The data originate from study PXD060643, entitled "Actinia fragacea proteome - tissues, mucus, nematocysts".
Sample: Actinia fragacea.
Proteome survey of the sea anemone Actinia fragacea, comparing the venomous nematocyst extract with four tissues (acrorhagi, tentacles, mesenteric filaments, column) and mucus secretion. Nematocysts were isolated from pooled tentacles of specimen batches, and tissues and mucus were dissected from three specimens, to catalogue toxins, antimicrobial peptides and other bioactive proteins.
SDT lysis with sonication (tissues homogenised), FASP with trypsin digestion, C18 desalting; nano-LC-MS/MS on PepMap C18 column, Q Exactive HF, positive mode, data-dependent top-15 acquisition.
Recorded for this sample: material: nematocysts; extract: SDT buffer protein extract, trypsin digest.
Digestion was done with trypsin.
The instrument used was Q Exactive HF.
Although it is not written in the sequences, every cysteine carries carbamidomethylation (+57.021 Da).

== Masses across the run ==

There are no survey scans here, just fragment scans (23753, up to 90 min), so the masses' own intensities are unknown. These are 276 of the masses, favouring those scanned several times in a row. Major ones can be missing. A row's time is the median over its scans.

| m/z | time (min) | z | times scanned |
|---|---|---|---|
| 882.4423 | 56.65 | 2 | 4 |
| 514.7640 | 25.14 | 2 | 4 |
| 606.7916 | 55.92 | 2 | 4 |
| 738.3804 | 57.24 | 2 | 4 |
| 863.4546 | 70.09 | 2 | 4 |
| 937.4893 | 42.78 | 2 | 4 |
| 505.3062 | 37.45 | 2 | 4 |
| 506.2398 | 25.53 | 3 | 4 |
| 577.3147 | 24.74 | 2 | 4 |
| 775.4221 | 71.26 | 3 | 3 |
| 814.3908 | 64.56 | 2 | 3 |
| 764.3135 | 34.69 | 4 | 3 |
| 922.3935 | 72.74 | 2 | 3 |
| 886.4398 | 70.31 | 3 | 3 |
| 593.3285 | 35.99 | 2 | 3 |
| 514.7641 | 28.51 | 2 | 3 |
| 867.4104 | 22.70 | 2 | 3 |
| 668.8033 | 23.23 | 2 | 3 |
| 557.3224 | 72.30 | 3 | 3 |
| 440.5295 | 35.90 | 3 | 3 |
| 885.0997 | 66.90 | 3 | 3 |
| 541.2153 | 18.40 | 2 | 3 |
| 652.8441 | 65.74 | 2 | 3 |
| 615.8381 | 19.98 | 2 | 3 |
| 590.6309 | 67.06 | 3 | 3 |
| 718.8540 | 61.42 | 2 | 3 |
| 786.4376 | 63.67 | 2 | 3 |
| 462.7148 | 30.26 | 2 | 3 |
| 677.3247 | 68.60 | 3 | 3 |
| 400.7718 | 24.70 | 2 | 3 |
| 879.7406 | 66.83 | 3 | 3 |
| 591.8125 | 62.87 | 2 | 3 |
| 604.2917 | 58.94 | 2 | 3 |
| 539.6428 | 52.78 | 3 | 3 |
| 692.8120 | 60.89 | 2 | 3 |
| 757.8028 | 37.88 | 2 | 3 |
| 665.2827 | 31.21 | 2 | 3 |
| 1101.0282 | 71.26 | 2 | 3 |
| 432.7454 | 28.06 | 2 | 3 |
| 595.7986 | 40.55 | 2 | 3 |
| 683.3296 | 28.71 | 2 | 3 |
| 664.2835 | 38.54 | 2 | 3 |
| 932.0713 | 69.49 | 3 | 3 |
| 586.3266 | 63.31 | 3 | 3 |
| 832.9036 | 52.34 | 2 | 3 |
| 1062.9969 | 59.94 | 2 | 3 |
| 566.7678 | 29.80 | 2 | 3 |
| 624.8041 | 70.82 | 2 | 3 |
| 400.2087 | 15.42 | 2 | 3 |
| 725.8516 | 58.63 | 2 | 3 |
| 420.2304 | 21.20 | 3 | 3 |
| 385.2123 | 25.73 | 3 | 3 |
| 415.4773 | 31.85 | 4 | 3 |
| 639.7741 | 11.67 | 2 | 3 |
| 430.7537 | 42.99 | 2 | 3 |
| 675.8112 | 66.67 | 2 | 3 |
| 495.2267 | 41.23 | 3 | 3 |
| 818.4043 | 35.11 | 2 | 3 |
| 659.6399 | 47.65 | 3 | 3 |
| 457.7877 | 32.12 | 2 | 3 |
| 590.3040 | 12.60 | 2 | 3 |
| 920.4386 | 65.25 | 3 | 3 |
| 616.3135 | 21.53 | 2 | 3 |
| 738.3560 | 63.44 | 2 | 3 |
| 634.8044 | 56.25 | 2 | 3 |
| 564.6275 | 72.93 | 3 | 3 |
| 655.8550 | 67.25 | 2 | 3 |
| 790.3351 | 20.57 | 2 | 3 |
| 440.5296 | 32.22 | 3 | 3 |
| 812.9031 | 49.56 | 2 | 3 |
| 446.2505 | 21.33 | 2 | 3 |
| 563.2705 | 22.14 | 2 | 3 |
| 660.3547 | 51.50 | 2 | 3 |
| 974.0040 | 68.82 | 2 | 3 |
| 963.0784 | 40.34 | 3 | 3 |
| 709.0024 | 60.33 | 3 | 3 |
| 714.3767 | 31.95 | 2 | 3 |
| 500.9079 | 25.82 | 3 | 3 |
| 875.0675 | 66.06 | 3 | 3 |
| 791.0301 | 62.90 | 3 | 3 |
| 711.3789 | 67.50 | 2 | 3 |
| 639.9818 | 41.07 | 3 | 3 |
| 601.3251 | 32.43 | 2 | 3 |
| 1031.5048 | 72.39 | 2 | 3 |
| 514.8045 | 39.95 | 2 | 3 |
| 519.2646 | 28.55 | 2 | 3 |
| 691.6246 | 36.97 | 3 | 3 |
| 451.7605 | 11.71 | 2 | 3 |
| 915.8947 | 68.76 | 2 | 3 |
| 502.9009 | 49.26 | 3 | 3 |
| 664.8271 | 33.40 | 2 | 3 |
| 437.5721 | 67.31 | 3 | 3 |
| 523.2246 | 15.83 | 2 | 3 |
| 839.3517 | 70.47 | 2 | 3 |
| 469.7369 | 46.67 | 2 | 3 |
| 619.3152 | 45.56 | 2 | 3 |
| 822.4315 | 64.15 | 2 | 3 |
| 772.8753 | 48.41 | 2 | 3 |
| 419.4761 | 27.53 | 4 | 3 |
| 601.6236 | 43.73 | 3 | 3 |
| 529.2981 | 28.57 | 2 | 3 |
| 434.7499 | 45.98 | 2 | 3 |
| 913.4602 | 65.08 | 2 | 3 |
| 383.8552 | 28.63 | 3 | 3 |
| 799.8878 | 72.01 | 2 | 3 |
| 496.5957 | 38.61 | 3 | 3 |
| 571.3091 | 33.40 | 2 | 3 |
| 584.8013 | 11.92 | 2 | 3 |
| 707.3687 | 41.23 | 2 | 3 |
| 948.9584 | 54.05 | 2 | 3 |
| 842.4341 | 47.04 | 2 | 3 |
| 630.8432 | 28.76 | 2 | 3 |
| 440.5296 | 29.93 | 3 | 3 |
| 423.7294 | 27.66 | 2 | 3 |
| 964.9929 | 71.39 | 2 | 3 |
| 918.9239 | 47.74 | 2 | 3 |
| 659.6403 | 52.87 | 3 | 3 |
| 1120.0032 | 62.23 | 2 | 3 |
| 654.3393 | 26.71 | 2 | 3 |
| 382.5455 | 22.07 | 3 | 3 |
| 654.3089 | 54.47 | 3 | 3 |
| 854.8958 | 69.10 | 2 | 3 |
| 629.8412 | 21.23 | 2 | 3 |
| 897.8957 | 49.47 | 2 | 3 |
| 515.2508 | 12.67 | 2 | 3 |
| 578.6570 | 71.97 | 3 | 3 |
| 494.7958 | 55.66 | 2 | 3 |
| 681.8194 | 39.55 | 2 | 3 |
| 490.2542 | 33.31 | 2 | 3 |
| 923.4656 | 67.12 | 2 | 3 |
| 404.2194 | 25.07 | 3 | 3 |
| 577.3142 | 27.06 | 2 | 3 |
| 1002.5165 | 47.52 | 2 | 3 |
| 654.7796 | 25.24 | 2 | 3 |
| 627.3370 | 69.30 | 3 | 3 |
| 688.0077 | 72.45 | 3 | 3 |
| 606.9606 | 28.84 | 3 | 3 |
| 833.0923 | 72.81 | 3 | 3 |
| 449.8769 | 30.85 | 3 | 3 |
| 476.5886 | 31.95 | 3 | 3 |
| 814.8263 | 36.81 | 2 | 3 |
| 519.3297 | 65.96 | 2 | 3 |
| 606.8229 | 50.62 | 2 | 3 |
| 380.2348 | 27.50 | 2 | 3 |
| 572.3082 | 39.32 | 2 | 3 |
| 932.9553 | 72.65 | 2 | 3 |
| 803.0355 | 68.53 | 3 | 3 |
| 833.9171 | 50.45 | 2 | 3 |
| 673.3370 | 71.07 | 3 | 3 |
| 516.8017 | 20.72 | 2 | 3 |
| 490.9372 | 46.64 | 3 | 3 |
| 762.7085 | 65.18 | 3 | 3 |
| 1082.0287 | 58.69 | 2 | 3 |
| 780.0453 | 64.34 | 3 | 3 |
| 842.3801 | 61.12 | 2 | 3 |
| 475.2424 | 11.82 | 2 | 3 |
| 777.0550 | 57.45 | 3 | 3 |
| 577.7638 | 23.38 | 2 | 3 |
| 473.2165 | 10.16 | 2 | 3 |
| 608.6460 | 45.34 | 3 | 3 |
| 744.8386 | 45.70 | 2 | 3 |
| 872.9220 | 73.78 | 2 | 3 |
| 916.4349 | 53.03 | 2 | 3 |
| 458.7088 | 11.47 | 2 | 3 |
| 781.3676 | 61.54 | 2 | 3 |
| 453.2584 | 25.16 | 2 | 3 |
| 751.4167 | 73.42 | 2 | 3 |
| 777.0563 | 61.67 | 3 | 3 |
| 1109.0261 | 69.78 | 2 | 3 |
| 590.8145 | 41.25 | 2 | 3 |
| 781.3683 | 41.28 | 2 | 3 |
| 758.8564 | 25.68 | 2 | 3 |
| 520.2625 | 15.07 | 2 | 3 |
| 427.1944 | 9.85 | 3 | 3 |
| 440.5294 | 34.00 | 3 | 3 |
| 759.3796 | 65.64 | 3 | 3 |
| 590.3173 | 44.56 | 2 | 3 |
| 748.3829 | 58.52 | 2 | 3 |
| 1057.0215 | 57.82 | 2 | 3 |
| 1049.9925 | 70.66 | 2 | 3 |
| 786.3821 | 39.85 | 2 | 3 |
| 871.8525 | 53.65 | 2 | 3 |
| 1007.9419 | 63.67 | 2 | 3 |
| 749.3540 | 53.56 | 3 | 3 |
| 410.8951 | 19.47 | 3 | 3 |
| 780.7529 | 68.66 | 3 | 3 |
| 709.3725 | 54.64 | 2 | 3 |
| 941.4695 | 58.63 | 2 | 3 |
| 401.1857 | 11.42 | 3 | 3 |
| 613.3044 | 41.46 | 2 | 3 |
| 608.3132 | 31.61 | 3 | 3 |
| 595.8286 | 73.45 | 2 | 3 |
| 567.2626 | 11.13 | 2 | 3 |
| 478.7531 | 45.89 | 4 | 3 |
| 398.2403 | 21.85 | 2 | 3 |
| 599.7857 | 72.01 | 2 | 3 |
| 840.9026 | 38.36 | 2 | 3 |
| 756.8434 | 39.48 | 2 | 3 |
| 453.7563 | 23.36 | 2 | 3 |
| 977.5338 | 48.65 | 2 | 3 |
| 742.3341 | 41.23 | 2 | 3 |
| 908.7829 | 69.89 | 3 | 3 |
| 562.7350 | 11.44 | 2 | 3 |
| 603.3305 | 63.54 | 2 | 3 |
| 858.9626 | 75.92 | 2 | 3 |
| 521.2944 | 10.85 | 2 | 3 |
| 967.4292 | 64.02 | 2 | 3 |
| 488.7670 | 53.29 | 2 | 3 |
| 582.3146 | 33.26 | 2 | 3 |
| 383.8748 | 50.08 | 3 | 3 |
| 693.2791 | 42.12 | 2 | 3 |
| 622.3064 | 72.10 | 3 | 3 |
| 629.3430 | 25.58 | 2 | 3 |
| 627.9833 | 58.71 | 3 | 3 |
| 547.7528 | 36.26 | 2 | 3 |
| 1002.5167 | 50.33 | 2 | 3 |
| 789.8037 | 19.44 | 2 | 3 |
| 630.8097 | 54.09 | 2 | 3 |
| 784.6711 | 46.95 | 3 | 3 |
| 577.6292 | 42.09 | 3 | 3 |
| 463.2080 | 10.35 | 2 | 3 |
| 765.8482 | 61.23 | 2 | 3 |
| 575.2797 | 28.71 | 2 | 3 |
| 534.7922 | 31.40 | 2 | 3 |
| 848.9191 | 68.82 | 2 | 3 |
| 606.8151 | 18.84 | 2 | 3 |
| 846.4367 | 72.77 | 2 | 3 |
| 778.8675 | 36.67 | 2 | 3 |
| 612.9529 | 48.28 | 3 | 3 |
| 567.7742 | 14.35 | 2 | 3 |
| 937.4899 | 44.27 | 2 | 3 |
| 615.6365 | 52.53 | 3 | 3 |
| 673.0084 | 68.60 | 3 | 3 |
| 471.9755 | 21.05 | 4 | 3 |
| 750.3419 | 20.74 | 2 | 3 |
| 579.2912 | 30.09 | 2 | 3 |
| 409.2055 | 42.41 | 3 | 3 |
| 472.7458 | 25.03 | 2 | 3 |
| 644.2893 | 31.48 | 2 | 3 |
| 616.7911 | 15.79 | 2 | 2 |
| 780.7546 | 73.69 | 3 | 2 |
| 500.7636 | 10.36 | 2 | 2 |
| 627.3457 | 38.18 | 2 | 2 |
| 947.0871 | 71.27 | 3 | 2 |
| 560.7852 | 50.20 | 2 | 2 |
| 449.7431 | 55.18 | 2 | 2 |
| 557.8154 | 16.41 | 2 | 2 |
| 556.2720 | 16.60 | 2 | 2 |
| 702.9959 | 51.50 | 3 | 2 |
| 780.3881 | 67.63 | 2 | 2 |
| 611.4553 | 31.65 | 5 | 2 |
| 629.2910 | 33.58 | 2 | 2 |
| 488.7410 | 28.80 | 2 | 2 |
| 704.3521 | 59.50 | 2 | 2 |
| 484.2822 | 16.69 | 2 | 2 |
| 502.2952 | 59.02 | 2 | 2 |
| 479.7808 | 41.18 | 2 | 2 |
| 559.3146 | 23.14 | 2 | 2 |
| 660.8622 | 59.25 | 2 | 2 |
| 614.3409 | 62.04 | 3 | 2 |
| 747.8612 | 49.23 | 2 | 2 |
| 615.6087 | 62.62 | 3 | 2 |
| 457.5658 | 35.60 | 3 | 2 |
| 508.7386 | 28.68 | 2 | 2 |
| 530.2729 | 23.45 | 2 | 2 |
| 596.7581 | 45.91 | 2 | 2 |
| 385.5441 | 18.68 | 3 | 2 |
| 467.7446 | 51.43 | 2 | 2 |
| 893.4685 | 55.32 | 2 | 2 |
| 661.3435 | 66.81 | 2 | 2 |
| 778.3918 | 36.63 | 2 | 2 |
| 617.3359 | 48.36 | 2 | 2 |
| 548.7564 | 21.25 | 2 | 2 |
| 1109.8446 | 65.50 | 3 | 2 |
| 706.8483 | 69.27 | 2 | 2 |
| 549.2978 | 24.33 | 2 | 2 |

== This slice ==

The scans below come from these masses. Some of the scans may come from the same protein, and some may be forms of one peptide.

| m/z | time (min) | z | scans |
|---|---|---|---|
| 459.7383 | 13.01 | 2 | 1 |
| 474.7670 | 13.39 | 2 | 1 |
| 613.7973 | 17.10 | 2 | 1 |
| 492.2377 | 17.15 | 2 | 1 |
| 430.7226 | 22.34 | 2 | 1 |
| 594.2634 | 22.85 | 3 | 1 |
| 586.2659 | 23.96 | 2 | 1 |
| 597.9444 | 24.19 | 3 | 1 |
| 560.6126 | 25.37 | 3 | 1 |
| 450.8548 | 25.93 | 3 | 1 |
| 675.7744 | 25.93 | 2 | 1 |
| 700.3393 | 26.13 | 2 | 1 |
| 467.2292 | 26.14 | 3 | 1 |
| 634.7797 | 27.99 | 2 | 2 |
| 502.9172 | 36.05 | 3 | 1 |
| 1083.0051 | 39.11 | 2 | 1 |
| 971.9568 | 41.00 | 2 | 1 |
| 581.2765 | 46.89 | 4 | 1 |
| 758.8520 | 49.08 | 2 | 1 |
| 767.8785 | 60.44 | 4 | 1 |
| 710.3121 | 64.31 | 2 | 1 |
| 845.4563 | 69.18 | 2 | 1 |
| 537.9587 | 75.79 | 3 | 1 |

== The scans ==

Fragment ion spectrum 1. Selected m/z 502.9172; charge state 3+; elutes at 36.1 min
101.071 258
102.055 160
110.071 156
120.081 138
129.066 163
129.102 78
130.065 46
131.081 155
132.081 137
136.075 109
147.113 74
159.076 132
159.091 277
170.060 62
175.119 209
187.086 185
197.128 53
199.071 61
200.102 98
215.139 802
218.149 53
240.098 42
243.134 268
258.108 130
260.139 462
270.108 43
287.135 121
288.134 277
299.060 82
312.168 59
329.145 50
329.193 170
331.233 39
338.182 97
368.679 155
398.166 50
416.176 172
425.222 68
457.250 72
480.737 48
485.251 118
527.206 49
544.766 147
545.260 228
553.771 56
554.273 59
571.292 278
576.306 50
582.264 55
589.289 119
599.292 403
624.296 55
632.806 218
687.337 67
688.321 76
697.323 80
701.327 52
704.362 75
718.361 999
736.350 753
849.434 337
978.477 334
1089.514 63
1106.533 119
Rank 1: LESAQEIHNFYR, probability 99%
Labelled peaks: 101.071 Q immonium; 102.055 E immonium; 110.071 H immonium; 120.081 F immonium; 131.081 internal SA-28; 136.075 Y immonium; 159.076 internal SA; 175.119 y1; 200.102 internal AQ; 215.139 a2; 240.098 internal QE-18; 243.134 b2; 258.108 internal QE; 287.135 internal SAQ; 329.145 internal AQE; 338.182 y2; 368.679 y5^2+; 416.176 internal ESAQ; 425.222 y6^2+; 480.737 y7-18^2+; 485.251 y3; 544.766 y8-18^2+; 545.260 y8-17^2+; 553.771 y8^2+; 554.273 y8^2+ isotope; 582.264 y4-17; 589.289 y9^2+; 599.292 y4; 624.296 y10-17^2+; 632.806 y10^2+; 688.321 y11-18^2+; 697.323 y11^2+; 736.350 y5; 849.434 y6; 978.477 y7; 1089.514 y8-17; 1106.533 y8

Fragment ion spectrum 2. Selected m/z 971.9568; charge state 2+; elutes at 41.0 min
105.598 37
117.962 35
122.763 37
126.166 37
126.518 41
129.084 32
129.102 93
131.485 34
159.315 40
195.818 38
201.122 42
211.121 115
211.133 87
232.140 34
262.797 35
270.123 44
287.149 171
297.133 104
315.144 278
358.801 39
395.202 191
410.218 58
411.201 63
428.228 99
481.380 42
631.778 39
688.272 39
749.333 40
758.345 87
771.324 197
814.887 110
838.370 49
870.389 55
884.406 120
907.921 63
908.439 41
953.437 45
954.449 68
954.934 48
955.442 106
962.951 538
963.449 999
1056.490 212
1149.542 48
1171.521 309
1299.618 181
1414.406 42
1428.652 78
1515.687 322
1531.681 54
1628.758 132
Rank 1: QWISEKDTALSSSDYGR, probability 99%
Labelled peaks: 201.122 internal IS; 232.140 y2; 287.149 a2; 297.133 b2-18; 315.144 b2; 395.202 y3; 410.218 b3-18; 411.201 b3-17; 428.228 b3; 749.333 y14-18^2+; 758.345 y14^2+; 771.324 y7; 814.887 y15^2+; 870.389 b7-17; 884.406 y8; 907.921 y16^2+; 955.442 y9; 962.951 p-18^2+; 963.449 p-17^2+; 1056.490 y10; 1171.521 y11; 1299.618 y12; 1428.652 y13; 1515.687 y14; 1531.681 b14-17; 1628.758 y15

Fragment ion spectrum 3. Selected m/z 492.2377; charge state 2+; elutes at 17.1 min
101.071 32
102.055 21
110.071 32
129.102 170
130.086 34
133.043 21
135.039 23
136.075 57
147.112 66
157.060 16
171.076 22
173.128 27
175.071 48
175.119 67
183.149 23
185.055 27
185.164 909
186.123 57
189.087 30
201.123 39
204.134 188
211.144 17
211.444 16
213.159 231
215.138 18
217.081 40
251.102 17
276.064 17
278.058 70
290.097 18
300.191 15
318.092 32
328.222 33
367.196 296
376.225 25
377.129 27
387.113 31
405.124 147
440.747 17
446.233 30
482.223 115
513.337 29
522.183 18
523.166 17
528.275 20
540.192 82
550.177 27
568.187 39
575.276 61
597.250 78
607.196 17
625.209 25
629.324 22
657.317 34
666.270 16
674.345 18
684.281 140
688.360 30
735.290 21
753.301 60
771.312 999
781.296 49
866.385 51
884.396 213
Rank 1: VLSSDDYGK, probability 99%
Labelled peaks: 129.102 y1-18; 130.086 y1-17; 136.075 Y immonium; 147.112 y1; 157.060 internal SS-18; 173.128 internal LS-28; 175.071 internal SS; 185.164 a2; 186.123 y2-18; 201.123 internal LS; 204.134 y2; 213.159 b2; 290.097 internal SSD; 300.191 b3; 318.092 internal SDD; 367.196 y3; 405.124 internal SSDD; 482.223 y4; 597.250 y5; 666.270 y6-18; 684.281 y6; 753.301 y7-18; 771.312 y7; 866.385 y8-18; 884.396 y8

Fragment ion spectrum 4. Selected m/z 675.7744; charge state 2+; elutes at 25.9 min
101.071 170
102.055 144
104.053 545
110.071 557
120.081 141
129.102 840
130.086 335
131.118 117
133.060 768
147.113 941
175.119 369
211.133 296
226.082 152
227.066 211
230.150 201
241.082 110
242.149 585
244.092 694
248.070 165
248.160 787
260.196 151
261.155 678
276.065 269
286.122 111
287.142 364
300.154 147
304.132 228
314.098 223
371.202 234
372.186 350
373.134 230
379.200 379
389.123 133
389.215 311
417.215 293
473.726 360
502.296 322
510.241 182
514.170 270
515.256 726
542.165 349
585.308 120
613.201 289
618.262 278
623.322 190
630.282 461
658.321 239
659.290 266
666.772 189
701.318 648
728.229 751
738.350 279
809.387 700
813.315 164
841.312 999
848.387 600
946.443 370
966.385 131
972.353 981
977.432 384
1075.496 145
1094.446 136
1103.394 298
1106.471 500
Rank 1: DCEHADIMMTK, probability 90%
Labelled peaks: 102.055 E immonium; 104.053 M immonium; 110.071 H immonium; 129.102 y1-18; 130.086 y1-17; 147.113 y1; 230.150 y2-18; 248.070 a2; 248.160 y2; 276.065 b2; 300.154 internal ADI; 379.200 y3; 473.726 y8^2+; 510.241 y4; 514.170 a4; 542.165 b4; 613.201 b5; 618.262 y10^2+; 623.322 y5; 666.772 p-18^2+; 728.229 b6; 738.350 y6; 809.387 y7; 813.315 a7; 841.312 b7; 946.443 y8; 972.353 b8; 1075.496 y9; 1103.394 b9

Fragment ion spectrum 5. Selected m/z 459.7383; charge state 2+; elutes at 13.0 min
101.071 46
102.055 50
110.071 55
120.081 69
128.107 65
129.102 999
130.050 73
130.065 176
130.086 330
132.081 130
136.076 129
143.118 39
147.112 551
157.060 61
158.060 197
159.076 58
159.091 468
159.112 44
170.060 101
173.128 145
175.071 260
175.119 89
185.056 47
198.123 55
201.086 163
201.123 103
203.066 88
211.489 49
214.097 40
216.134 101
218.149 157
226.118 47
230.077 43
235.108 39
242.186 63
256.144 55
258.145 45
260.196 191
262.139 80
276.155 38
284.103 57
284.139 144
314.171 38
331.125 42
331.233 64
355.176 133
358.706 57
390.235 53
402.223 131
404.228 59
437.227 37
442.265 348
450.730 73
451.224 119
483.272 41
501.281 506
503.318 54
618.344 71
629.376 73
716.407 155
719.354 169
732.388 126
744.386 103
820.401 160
Rank 1: WNDLKDK, probability 90%; else WNDVKEK, probability 10%
The fragments do not clearly separate these candidates.
Labelled peaks, assuming the first: 129.102 y1-18; 130.086 y1-17; 147.112 y1; 159.091 W immonium; 262.139 y2; 284.103 b2-17; 390.235 y3; 450.730 p-18^2+; 451.224 p-17^2+; 503.318 y4; 618.344 y5; 732.388 y6

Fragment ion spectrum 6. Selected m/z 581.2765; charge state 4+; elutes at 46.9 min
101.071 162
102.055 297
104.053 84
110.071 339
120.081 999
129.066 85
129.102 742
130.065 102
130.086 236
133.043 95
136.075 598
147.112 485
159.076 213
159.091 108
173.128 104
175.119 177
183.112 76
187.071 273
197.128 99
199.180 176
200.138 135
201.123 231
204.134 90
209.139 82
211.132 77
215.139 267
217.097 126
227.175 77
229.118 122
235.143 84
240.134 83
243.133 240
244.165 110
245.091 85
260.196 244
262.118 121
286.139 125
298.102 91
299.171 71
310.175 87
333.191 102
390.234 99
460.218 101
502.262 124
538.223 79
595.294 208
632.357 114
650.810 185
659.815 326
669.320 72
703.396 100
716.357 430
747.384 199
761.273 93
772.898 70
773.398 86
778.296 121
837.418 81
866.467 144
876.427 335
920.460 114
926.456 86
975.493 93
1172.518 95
Rank 1: FNSDGQELIEADHYAKDEIK, probability 99%
Labelled peaks: 101.071 Q immonium; 102.055 E immonium; 110.071 H immonium; 120.081 F immonium; 129.102 y1-18; 130.086 y1-17; 136.075 Y immonium; 147.112 y1; 159.076 internal AD-28; 187.071 internal AD; 199.180 internal LI-28; 200.138 internal AK; 215.139 internal EL-28; 227.175 internal LI; 243.133 internal EL; 245.091 b2-17; 260.196 y2; 262.118 b2; 502.262 y8^2+; 595.294 y10^2+; 632.357 y5; 650.810 y11-18^2+; 659.815 y11^2+; 703.396 y6; 716.357 y12^2+; 761.273 b7-17; 772.898 y13^2+; 773.398 y13^2+ isotope; 778.296 b7; 837.418 y14^2+; 866.467 y7

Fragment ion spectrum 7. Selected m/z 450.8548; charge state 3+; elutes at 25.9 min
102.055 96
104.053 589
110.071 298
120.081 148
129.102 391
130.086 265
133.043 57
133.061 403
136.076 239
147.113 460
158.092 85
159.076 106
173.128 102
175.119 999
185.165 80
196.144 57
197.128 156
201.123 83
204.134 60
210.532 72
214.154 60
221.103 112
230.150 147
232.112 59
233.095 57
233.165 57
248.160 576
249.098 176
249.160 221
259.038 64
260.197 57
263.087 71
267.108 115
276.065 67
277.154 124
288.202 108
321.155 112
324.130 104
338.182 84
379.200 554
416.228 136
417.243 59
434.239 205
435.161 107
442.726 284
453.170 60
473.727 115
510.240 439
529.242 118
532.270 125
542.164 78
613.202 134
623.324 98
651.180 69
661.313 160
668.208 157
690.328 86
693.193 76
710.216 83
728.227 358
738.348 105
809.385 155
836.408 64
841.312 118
The same neutral mass as scan 4, at another charge and at about the same time. Recurring here: scan 4's y1, y2, y3, y4, y5, y6, y7 and y8^2+.
Rank 1: DCEHADIMMTK, probability 99%
Labelled peaks: 102.055 E immonium; 104.053 M immonium; 110.071 H immonium; 129.102 y1-18; 130.086 y1-17; 133.043 C(cam) immonium; 147.113 y1; 230.150 y2-18; 233.095 internal MT; 248.160 y2; 249.098 internal EH-18; 263.087 internal MM; 267.108 internal EH; 276.065 b2; 324.130 internal HAD; 379.200 y3; 453.170 internal EHAD; 473.727 y8^2+; 510.240 y4; 529.242 y9-18^2+; 542.164 b4; 613.202 b5; 623.324 y5; 710.216 b6-18; 728.227 b6; 738.348 y6; 809.385 y7; 841.312 b7

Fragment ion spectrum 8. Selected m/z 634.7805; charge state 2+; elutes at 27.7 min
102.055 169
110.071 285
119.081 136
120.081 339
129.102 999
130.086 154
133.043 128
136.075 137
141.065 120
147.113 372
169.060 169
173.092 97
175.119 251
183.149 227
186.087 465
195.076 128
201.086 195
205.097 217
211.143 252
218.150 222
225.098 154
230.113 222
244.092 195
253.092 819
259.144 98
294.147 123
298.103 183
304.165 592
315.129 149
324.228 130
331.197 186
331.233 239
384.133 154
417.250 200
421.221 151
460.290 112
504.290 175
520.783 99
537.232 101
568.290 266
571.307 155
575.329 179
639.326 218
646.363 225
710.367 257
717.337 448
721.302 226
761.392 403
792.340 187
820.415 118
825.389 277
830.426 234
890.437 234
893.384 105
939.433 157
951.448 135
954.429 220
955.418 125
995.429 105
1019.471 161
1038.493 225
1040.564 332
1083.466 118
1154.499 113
Rank 1: DHMSFINEM(ox)K picked at isotope +1, probability 65%
Labelled peaks: 102.055 E immonium; 110.071 H immonium; 120.081 F immonium; 129.102 y1-18; 130.086 y1-17; 147.113 y1; 225.098 a2; 253.092 b2; 294.147 y2; 384.133 b3; 537.232 y4; 820.415 y7-64

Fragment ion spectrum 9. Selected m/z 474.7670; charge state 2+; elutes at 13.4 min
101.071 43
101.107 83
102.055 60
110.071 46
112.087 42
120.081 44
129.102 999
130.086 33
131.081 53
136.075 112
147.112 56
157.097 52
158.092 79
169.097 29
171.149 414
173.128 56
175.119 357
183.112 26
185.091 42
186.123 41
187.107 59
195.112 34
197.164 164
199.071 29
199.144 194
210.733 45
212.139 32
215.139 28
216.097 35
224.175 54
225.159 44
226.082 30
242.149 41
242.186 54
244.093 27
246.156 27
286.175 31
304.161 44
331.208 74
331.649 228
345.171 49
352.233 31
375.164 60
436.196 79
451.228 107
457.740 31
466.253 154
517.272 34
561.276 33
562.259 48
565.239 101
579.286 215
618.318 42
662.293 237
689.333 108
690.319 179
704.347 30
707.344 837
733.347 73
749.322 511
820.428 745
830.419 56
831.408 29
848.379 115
Rank 1: KLQQFER, probability 99%
Labelled peaks: 101.071 Q immonium; 101.107 a1; 102.055 E immonium; 112.087 R-17 immonium; 120.081 F immonium; 158.092 y1-17; 175.119 y1; 224.175 b2-18; 225.159 b2-17; 242.149 internal LQ; 242.186 b2; 304.161 y2; 345.171 y5-18^2+; 352.233 b3-18; 451.228 y3; 466.253 p-17^2+; 561.276 y4-18; 562.259 y4-17; 579.286 y4; 689.333 y5-18; 690.319 y5-17; 707.344 y5; 820.428 y6
Probable second peptide in the scan: VDDTADGVR, charge 2, m/z 474.23; its peaks: 331.208 y3; 517.272 y5; 618.318 y6; 733.347 y7

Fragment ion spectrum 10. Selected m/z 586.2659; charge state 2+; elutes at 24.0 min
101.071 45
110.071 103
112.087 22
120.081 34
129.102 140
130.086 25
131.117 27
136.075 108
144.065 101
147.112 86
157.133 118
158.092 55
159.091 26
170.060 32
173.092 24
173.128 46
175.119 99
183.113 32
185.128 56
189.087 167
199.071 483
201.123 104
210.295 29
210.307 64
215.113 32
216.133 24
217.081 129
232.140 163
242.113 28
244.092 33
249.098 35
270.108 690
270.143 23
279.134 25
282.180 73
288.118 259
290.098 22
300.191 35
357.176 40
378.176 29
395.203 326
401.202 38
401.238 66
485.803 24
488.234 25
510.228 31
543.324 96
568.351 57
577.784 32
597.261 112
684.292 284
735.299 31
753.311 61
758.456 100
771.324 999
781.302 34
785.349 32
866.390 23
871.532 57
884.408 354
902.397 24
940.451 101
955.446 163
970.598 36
Compared with scan 2, the neutral mass is about 771.38 Da lighter. Shared peaks include scan 2's y2, y3, y7, y8 and y9.
Rank 1: DTALSSSDYGR, probability 99%
Labelled peaks: 112.087 R-17 immonium; 136.075 Y immonium; 157.133 internal AL-28; 158.092 y1-17; 173.092 internal TA; 173.128 internal LS-28; 175.119 y1; 183.113 internal LS-18; 185.128 internal AL; 189.087 a2; 199.071 b2-18; 201.123 internal LS; 215.113 y2-17; 217.081 b2; 232.140 y2; 270.108 b3-18; 288.118 b3; 290.098 internal SSD; 378.176 y3-17; 395.203 y3; 401.202 b4; 488.234 b5; 510.228 y4; 597.261 y5; 684.292 y6; 753.311 y7-18; 771.324 y7; 866.390 y8-18; 884.408 y8; 955.446 y9

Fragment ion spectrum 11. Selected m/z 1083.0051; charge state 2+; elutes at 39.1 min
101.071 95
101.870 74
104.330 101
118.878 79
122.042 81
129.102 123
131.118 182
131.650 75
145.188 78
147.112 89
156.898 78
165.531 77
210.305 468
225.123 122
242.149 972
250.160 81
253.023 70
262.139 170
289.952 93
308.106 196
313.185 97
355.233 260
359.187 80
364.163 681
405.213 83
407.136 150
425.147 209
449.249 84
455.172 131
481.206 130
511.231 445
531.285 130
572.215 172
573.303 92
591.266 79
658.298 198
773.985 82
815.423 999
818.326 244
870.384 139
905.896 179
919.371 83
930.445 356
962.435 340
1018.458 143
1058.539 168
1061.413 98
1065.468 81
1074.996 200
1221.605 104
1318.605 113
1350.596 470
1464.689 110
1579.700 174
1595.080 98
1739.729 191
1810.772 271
Rank 1: LQIACDENYKDPTNLQDK, probability 90%
Labelled peaks: 101.071 Q immonium; 129.102 y1-18; 147.112 y1; 225.123 b2-17; 242.149 b2; 262.139 y2; 313.185 internal QIA; 355.233 b3; 815.423 y7; 870.384 y14^2+; 905.896 y15^2+; 930.445 y8; 962.435 y16^2+; 1058.539 y9; 1221.605 y10; 1350.596 b11; 1464.689 y12; 1579.700 y13; 1739.729 y14; 1810.772 y15

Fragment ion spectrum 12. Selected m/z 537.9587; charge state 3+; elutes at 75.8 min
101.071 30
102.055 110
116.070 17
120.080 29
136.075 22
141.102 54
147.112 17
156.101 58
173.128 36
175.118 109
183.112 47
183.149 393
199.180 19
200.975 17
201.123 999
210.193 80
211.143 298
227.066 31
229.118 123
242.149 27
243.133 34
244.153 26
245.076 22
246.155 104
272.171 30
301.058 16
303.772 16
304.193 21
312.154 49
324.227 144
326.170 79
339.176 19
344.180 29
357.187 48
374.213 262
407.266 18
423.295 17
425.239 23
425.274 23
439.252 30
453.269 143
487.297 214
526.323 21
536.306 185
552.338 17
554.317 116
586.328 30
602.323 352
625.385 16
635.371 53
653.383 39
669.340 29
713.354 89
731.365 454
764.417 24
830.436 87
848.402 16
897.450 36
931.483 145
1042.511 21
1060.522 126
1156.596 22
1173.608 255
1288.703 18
Rank 1: DIPILETVEDIQAR, probability 99%
Labelled peaks: 101.071 Q immonium; 102.055 E immonium; 175.118 y1; 183.149 internal IP-28; 201.123 a2; 211.143 internal IP; 227.066 internal ED-18; 229.118 b2; 242.149 internal IQ; 243.133 internal LE; 244.153 y4^2+; 245.076 internal ED; 246.155 y2; 324.227 internal IPI; 326.170 b3; 344.180 internal LET; 357.187 y3-17; 374.213 y3; 439.252 b4; 453.269 internal PILE; 487.297 y4; 552.338 b5; 554.317 internal PILET; 602.323 y5; 653.383 internal PILETV; 713.354 y6-18; 731.365 y6; 764.417 b7-18; 830.436 y7; 931.483 y8; 1042.511 y9-18; 1060.522 y9; 1173.608 y10

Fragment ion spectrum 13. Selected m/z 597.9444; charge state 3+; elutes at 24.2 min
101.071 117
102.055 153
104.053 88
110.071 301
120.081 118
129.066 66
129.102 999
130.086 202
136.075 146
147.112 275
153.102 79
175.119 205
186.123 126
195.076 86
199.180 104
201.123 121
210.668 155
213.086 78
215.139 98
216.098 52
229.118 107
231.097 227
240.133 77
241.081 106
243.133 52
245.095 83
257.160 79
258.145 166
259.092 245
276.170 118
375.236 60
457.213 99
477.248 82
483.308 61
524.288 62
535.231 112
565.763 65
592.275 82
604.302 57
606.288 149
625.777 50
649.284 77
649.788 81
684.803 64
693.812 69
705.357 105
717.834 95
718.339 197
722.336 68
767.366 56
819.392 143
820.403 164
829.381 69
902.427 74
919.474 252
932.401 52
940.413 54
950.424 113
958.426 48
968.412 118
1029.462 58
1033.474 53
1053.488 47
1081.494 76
Rank 1: EEVGKDYEHVEAMQK, probability 99%
Labelled peaks: 101.071 Q immonium; 102.055 a1; 104.053 M immonium; 110.071 H immonium; 129.102 y1-18; 130.086 y1-17; 136.075 Y immonium; 147.112 y1; 231.097 a2; 241.081 b2-18; 257.160 y2-18; 258.145 y2-17; 259.092 b2; 477.248 y4; 535.231 b9-18^2+; 592.275 p-17^3+; 606.288 y5; 649.284 b11-18^2+; 649.788 b11-17^2+; 684.803 b12-18^2+; 693.812 b12^2+; 705.357 y6; 717.834 y12^2+; 767.366 y13^2+; 932.401 b8-18

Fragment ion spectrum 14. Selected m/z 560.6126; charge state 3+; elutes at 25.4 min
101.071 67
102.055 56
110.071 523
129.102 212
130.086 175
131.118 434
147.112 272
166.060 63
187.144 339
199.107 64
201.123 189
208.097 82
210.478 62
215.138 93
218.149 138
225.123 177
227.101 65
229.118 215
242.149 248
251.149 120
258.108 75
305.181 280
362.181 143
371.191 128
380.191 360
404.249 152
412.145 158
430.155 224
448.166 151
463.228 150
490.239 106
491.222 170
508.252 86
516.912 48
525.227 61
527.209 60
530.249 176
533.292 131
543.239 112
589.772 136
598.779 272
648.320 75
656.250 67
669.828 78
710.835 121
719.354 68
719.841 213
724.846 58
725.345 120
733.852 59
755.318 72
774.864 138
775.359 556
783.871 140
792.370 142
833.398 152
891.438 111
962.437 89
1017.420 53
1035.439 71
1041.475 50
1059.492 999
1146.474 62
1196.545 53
Rank 1: LQEIHPENADEVSAK, probability 99%
Labelled peaks: 101.071 Q immonium; 102.055 E immonium; 110.071 H immonium; 129.102 y1-18; 130.086 y1-17; 147.112 y1; 199.107 internal PE-28; 201.123 y2-17; 218.149 y2; 225.123 b2-17; 227.101 internal PE; 229.118 internal EV; 242.149 b2; 251.149 internal IH; 258.108 internal QE; 305.181 y3; 362.181 internal EIH-18; 371.191 b3; 380.191 internal EIH; 404.249 y4; 430.155 internal ENAD; 508.252 internal QEIH; 527.209 internal PENAD; 530.249 y10^2+; 533.292 y5; 589.772 y11-18^2+; 598.779 y11^2+; 648.320 y6; 656.250 internal PENADE; 710.835 y13-18^2+; 719.354 y7; 719.841 y13^2+; 774.864 y14-18^2+; 775.359 y14-17^2+; 783.871 y14^2+; 833.398 y8; 962.437 y9; 1041.475 y10-18; 1059.492 y10; 1196.545 y11

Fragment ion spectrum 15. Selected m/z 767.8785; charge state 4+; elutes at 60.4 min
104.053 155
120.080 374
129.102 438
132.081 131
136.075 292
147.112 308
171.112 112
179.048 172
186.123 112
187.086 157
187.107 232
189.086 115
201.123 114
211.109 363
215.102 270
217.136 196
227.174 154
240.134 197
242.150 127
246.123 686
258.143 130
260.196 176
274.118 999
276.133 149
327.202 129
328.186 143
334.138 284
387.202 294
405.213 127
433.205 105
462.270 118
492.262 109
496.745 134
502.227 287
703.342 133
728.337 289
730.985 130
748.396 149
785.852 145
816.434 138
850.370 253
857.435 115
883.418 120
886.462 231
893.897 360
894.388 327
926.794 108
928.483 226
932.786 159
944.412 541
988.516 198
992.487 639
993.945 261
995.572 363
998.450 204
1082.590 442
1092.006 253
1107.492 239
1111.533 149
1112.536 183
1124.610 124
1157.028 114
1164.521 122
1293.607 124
Rank 1: SWLLEKEPVVTSEDYGKDEDSAQAMLK, probability 99%
Labelled peaks: 104.053 M immonium; 129.102 y1-18; 136.075 Y immonium; 147.112 y1; 186.123 internal GK; 189.086 internal TS; 201.123 internal VT; 227.174 internal LL; 240.134 internal EK-18; 246.123 a2; 258.143 internal EK; 260.196 y2; 274.118 b2; 387.202 b3; 462.270 y4; 492.262 b8^2+; 496.745 y9^2+; 728.337 y13^2+; 748.396 y7; 785.852 y14^2+; 850.370 y15^2+; 886.462 b7; 893.897 y16^2+; 944.412 y17^2+; 993.945 y18^2+; 1082.590 b9; 1092.006 y20^2+; 1107.492 y10

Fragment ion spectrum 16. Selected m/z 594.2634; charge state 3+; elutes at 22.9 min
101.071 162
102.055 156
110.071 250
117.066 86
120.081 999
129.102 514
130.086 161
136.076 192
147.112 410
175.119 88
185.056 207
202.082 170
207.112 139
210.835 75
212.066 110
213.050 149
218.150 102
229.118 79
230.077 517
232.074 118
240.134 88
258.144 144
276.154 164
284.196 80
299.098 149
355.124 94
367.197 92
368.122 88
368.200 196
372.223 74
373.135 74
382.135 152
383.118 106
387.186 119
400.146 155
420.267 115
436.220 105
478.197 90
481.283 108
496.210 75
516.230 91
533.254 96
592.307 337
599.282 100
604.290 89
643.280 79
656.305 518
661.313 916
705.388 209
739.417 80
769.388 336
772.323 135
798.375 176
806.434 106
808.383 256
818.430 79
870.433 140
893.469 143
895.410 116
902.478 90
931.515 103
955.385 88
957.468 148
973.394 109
Rank 1: KHDDFENSFGAQEEK, probability 99%
Labelled peaks: 101.071 Q immonium; 102.055 E immonium; 110.071 H immonium; 120.081 F immonium; 129.102 y1-18; 130.086 y1-17; 147.112 y1; 258.144 y2-18; 276.154 y2; 387.186 y3-18; 478.197 b4-18; 496.210 b4; 516.230 y4-17; 533.254 y4; 604.290 y5; 643.280 b5; 661.313 y6; 772.323 b6; 808.383 y7; 895.410 y8; 955.385 b8-18; 973.394 b8

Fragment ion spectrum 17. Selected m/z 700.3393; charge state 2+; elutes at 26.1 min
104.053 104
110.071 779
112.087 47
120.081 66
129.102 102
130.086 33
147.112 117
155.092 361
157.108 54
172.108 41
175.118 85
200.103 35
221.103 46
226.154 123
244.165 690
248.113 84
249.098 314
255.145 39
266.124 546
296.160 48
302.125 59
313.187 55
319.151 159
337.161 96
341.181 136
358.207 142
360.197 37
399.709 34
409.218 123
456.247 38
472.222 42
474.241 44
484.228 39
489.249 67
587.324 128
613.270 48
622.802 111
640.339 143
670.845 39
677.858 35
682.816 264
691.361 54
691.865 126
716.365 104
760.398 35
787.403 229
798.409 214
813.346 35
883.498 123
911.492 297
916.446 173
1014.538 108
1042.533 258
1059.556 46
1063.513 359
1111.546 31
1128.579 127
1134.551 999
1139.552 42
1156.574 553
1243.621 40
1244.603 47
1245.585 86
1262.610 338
Rank 1: HQAFEAELNANR, probability 99%
Labelled peaks: 110.071 H immonium; 112.087 R-17 immonium; 120.081 F immonium; 157.108 y1-18; 172.108 internal QA-28; 175.118 y1; 200.103 internal QA; 248.113 b2-18; 249.098 b2-17; 266.124 b2; 319.151 b3-18; 337.161 b3; 360.197 y3; 474.241 y4; 484.228 b4; 587.324 y5; 613.270 b5; 622.802 y11-18^2+; 716.365 y6; 787.403 y7; 813.346 b7; 916.446 y8; 1063.513 y9; 1134.551 y10; 1244.603 y11-18; 1245.585 y11-17; 1262.610 y11
Probable second peptide in the scan: RPISADSAIMNPK, charge 2, m/z 700.37; its peaks: 147.112 y1; 244.165 y2; 358.207 y3; 489.249 y4; 640.339 b6; 760.398 y7; 798.409 b8; 911.492 b9; 1042.533 b10; 1156.574 b11

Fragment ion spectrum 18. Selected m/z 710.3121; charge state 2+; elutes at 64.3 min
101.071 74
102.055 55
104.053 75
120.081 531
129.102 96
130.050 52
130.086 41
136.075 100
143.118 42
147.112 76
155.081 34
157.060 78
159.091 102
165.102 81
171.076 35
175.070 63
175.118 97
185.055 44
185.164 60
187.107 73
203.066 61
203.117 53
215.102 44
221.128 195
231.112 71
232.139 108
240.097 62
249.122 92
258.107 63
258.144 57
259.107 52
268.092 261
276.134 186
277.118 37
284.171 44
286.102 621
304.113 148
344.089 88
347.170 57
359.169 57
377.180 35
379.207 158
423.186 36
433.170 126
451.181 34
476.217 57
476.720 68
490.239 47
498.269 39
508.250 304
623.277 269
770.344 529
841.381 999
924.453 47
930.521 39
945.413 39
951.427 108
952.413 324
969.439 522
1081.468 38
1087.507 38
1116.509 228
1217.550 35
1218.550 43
Rank 1: DSTFQAFDEFGR, probability 99%
Labelled peaks: 101.071 Q immonium; 102.055 E immonium; 120.081 F immonium; 175.070 a2; 175.118 y1; 185.055 b2-18; 203.066 b2; 221.128 internal TF-28; 231.112 internal TF-18; 232.139 y2; 249.122 internal TF; 259.107 internal EF-18; 276.134 internal FQ; 277.118 internal EF; 286.102 b3-18; 304.113 b3; 347.170 internal FQA; 359.169 internal TFQ-18; 377.180 internal TFQ; 379.207 y3; 423.186 a4; 433.170 b4-18; 451.181 b4; 476.217 y8-18^2+; 476.720 y8-18^2+ isotope; 490.239 y4-18; 508.250 y4; 623.277 y5; 770.344 y6; 841.381 y7; 951.427 y8-18; 952.413 y8-17; 969.439 y8; 1116.509 y9; 1217.550 y10; 1218.550 y10 isotope

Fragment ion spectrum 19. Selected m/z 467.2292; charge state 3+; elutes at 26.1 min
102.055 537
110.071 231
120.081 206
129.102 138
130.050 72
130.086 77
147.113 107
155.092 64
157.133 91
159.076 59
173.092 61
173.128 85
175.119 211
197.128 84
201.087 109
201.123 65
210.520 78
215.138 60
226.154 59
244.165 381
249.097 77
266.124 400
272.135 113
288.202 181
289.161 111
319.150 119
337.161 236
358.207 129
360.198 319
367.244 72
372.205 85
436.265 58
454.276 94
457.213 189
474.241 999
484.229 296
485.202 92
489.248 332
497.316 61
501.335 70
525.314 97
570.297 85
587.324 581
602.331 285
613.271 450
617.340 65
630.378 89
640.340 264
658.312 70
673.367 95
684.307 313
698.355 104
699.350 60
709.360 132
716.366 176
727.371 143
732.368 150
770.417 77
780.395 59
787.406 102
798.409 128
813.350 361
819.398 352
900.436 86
The same neutral mass as scan 17, at another charge and at about the same time. Recurring here: that scan's b5, b7, y1, y3, y4, y5, y6 and y7.
Rank 1: HQAFEAELNANR, probability 99%
Labelled peaks: 102.055 E immonium; 110.071 H immonium; 120.081 F immonium; 173.092 internal EA-28; 175.119 y1; 201.087 internal EA; 249.097 b2-17; 266.124 b2; 272.135 y2-17; 289.161 y2; 319.150 b3-18; 337.161 b3; 360.198 y3; 457.213 y4-17; 474.241 y4; 484.229 b4; 570.297 y5-17; 587.324 y5; 613.271 b5; 684.307 b6; 698.355 y6-18; 716.366 y6; 787.406 y7; 813.350 b7
Probable second peptide in the scan: RPISADSAIMNPK, charge 3, m/z 467.25; its peaks: 147.113 y1; 244.165 y2; 358.207 y3; 367.244 b3; 454.276 b4; 489.248 y4; 525.314 b5; 602.331 y5; 640.340 b6; 673.367 y6; 727.371 b7; 798.409 b8

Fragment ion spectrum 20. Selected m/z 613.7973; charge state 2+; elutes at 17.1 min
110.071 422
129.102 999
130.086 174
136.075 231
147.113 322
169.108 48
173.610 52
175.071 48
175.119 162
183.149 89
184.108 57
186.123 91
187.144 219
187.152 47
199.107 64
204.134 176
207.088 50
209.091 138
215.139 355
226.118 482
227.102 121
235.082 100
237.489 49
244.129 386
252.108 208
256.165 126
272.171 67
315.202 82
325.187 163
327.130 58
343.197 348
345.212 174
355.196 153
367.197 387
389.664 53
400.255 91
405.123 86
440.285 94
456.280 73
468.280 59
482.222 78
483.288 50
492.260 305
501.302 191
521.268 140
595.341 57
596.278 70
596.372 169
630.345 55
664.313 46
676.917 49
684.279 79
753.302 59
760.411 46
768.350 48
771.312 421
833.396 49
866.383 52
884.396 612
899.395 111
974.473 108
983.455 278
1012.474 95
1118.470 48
Against scan 3, this peptide measures about 243.12 Da heavier. Shared peaks include scan 3's y1, y2, y3, y4, y6, y7 and y8. Moved by the same mass: scan 3's b2 to 456.280 (b4 here).
Rank 1: DKVLSSDDYGK, probability 99%
Labelled peaks: 129.102 y1-18; 130.086 y1-17; 136.075 Y immonium; 147.113 y1; 175.071 internal SS; 186.123 y2-18; 204.134 y2; 226.118 b2-18; 227.102 b2-17; 244.129 b2; 315.202 a3; 325.187 b3-18; 343.197 b3; 367.197 y3; 405.123 internal SSDD; 456.280 b4; 482.222 y4; 630.345 b6; 684.279 y6; 753.302 y7-18; 771.312 y7; 866.383 y8-18; 884.396 y8

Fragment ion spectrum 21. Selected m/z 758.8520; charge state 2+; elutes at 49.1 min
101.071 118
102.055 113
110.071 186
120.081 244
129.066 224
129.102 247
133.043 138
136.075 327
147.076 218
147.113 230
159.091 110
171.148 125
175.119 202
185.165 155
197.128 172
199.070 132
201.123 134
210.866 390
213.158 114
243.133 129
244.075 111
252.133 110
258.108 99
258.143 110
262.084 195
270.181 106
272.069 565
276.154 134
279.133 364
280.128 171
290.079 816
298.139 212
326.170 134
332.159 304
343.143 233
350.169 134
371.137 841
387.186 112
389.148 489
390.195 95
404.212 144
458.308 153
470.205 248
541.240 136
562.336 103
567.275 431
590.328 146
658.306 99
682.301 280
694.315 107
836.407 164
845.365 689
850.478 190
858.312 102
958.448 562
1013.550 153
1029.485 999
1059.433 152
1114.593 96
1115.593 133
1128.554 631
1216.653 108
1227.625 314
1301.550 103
Rank 1: ECVVALYDYQEK, probability 99%
Labelled peaks: 101.071 Q immonium; 102.055 a1; 129.102 y1-18; 133.043 C(cam) immonium; 136.075 Y immonium; 147.113 y1; 258.108 internal QE; 258.143 y2-18; 262.084 a2; 270.181 internal VVA; 272.069 b2-18; 276.154 y2; 290.079 b2; 371.137 b3-18; 387.186 y3-17; 389.148 b3; 404.212 y3; 470.205 b4-18; 541.240 b5-18; 567.275 y4; 682.301 y5; 845.365 y6; 958.448 y7; 1029.485 y8; 1128.554 y9; 1227.625 y10

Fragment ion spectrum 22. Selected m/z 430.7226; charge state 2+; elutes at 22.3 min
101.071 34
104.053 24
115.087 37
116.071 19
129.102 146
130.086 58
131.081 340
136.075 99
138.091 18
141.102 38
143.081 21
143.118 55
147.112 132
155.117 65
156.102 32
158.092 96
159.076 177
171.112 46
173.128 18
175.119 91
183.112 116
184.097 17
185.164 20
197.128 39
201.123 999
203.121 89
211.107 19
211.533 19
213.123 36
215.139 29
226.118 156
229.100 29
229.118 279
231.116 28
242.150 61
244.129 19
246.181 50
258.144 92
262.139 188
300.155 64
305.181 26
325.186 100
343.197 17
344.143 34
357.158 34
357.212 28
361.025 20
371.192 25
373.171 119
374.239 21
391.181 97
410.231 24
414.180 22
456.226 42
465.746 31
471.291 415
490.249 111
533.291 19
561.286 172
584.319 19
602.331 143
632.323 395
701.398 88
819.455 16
Rank 1: DLAAVEDK, probability 99%
Labelled peaks: 115.087 internal AA-28; 129.102 y1-18; 130.086 y1-17; 143.081 internal AA; 143.118 internal AV-28; 147.112 y1; 171.112 internal AV; 201.123 a2; 211.107 b2-18; 229.118 b2; 242.150 internal AAV; 244.129 y2-18; 262.139 y2; 300.155 b3; 343.197 a4; 344.143 internal VED; 371.192 b4; 373.171 y3-18; 391.181 y3; 490.249 y4; 561.286 y5; 632.323 y6

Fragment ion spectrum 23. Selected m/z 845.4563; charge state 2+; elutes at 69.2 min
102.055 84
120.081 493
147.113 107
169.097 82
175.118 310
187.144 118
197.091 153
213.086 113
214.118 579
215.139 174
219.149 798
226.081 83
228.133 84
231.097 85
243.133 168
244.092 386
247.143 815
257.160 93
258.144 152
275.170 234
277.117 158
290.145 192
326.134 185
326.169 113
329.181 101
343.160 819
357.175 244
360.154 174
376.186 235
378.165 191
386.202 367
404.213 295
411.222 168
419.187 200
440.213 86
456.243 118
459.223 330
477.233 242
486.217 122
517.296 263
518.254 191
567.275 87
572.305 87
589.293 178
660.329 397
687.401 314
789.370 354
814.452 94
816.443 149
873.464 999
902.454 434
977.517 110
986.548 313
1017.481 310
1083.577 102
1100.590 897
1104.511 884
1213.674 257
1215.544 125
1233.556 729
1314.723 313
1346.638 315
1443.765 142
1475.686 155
Rank 1: VFETINLGEGLIEQK, probability 99%
Labelled peaks: 102.055 E immonium; 120.081 F immonium; 147.113 y1; 187.144 internal TI-28; 213.086 internal ET-18; 215.139 internal TI; 219.149 a2; 226.081 internal GEG-18; 228.133 internal IN; 231.097 internal ET; 243.133 internal IE; 244.092 internal GEG; 247.143 b2; 257.160 y2-18; 258.144 y2-17; 275.170 y2; 277.117 internal FE; 329.181 internal TIN; 357.175 internal LGEG; 360.154 internal FET-18; 376.186 b3; 378.165 internal FET; 386.202 y3-18; 404.213 y3; 459.223 b4-18; 477.233 b4; 517.296 y4; 572.305 b5-18; 687.401 y6; 816.443 y7; 873.464 y8; 986.548 y9; 1100.590 y10; 1213.674 y11; 1314.723 y12; 1443.765 y13
Probable second peptide in the scan: VNELESDLEAAVEDR, charge 2, m/z 844.90; its peaks: 175.118 y1; 214.118 b2; 290.145 y2; 343.160 b3; 419.187 y3; 456.243 b4; 518.254 y4; 589.293 y5; 660.329 y6; 789.370 y7; 902.454 y8; 1017.481 y9; 1104.511 y10; 1233.556 y11; 1346.638 y12; 1475.686 y13

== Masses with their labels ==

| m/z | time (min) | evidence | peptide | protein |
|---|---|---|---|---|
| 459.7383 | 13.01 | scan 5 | WNDLKDK | Spectrin alpha chain, non-erythrocytic 1-like (A0A6P8J9G7) |
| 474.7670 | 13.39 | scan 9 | KLQQFER | Spectrin alpha chain, non-erythrocytic 1-like (A0A6P8J9G7) |
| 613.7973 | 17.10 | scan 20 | DKVLSSDDYGK | Spectrin alpha chain, non-erythrocytic 1-like (A0A6P8J9G7) |
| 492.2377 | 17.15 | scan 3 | VLSSDDYGK | Spectrin alpha chain, non-erythrocytic 1-like (A0A6P8J9G7) |
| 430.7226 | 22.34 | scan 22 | DLAAVEDK | Spectrin alpha chain, non-erythrocytic 1-like (A0A6P8J9G7) |
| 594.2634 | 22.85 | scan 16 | KHDDFENSFGAQEEK | Spectrin alpha chain, non-erythrocytic 1-like (A0A6P8J9G7) |
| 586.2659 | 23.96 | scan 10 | DTALSSSDYGR | Spectrin alpha chain, non-erythrocytic 1-like (A0A6P8J9G7) |
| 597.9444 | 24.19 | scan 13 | EEVGKDYEHVEAMQK | Spectrin alpha chain, non-erythrocytic 1-like (A0A6P8J9G7) |
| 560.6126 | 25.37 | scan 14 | LQEIHPENADEVSAK | Spectrin alpha chain, non-erythrocytic 1-like (A0A6P8J9G7) |
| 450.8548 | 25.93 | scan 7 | DCEHADIMMTK | Spectrin alpha chain, non-erythrocytic 1-like (A0A6P8J9G7) |
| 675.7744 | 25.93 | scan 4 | DCEHADIMMTK | Spectrin alpha chain, non-erythrocytic 1-like (A0A6P8J9G7) |
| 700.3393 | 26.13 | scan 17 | HQAFEAELNANR | Spectrin alpha chain, non-erythrocytic 1-like (A0A6P8J9G7) |
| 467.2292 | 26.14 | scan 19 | HQAFEAELNANR | Spectrin alpha chain, non-erythrocytic 1-like (A0A6P8J9G7) |
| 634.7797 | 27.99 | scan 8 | DHMSFINEM(ox)K picked at isotope +1 (uncertain) | Spectrin alpha chain, non-erythrocytic 1-like (A0A6P8J9G7), if the peptide is right |
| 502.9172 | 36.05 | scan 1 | LESAQEIHNFYR | Spectrin alpha chain, non-erythrocytic 1-like (A0A6P8J9G7) |
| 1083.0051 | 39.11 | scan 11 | LQIACDENYKDPTNLQDK | Spectrin alpha chain, non-erythrocytic 1-like (A0A6P8J9G7) |
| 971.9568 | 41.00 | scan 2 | QWISEKDTALSSSDYGR | Spectrin alpha chain, non-erythrocytic 1-like (A0A6P8J9G7) |
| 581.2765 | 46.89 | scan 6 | FNSDGQELIEADHYAKDEIK | Spectrin alpha chain, non-erythrocytic 1-like (A0A6P8J9G7) |
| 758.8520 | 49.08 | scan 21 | ECVVALYDYQEK | Spectrin alpha chain, non-erythrocytic 1-like (A0A6P8J9G7) |
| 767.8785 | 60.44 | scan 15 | SWLLEKEPVVTSEDYGKDEDSAQAMLK | Spectrin alpha chain, non-erythrocytic 1-like (A0A6P8J9G7) |
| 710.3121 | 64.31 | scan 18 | DSTFQAFDEFGR | Spectrin alpha chain, non-erythrocytic 1-like (A0A6P8J9G7) |
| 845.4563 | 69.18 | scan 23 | VFETINLGEGLIEQK | Spectrin alpha chain, non-erythrocytic 1-like (A0A6P8J9G7) |
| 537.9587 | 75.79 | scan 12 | DIPILETVEDIQAR | Spectrin alpha chain, non-erythrocytic 1-like (A0A6P8J9G7) |

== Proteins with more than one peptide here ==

- Scans 1, 2, 3, 4, 5, 6, 7, 9, 10, 11, 12, 13, 14, 15, 16, 17, 18, 19, 20, 21, 22 and 23: 20 peptides of Spectrin alpha chain, non-erythrocytic 1-like (LOC116308157, A0A6P8J9G7, Actinia tenebrosa). These scans cover residues 8-21, 67-84, 254-265, 278-288, 306-313, 324-338, 423-442, 478-488, 511-525, 577-583, 617-628, 875-881, 907-933, 972-983, 1100-1114, 1194-1210, 1339-1350 and 1552-1566 of its 2414 residues. Scan 8 may belong here too.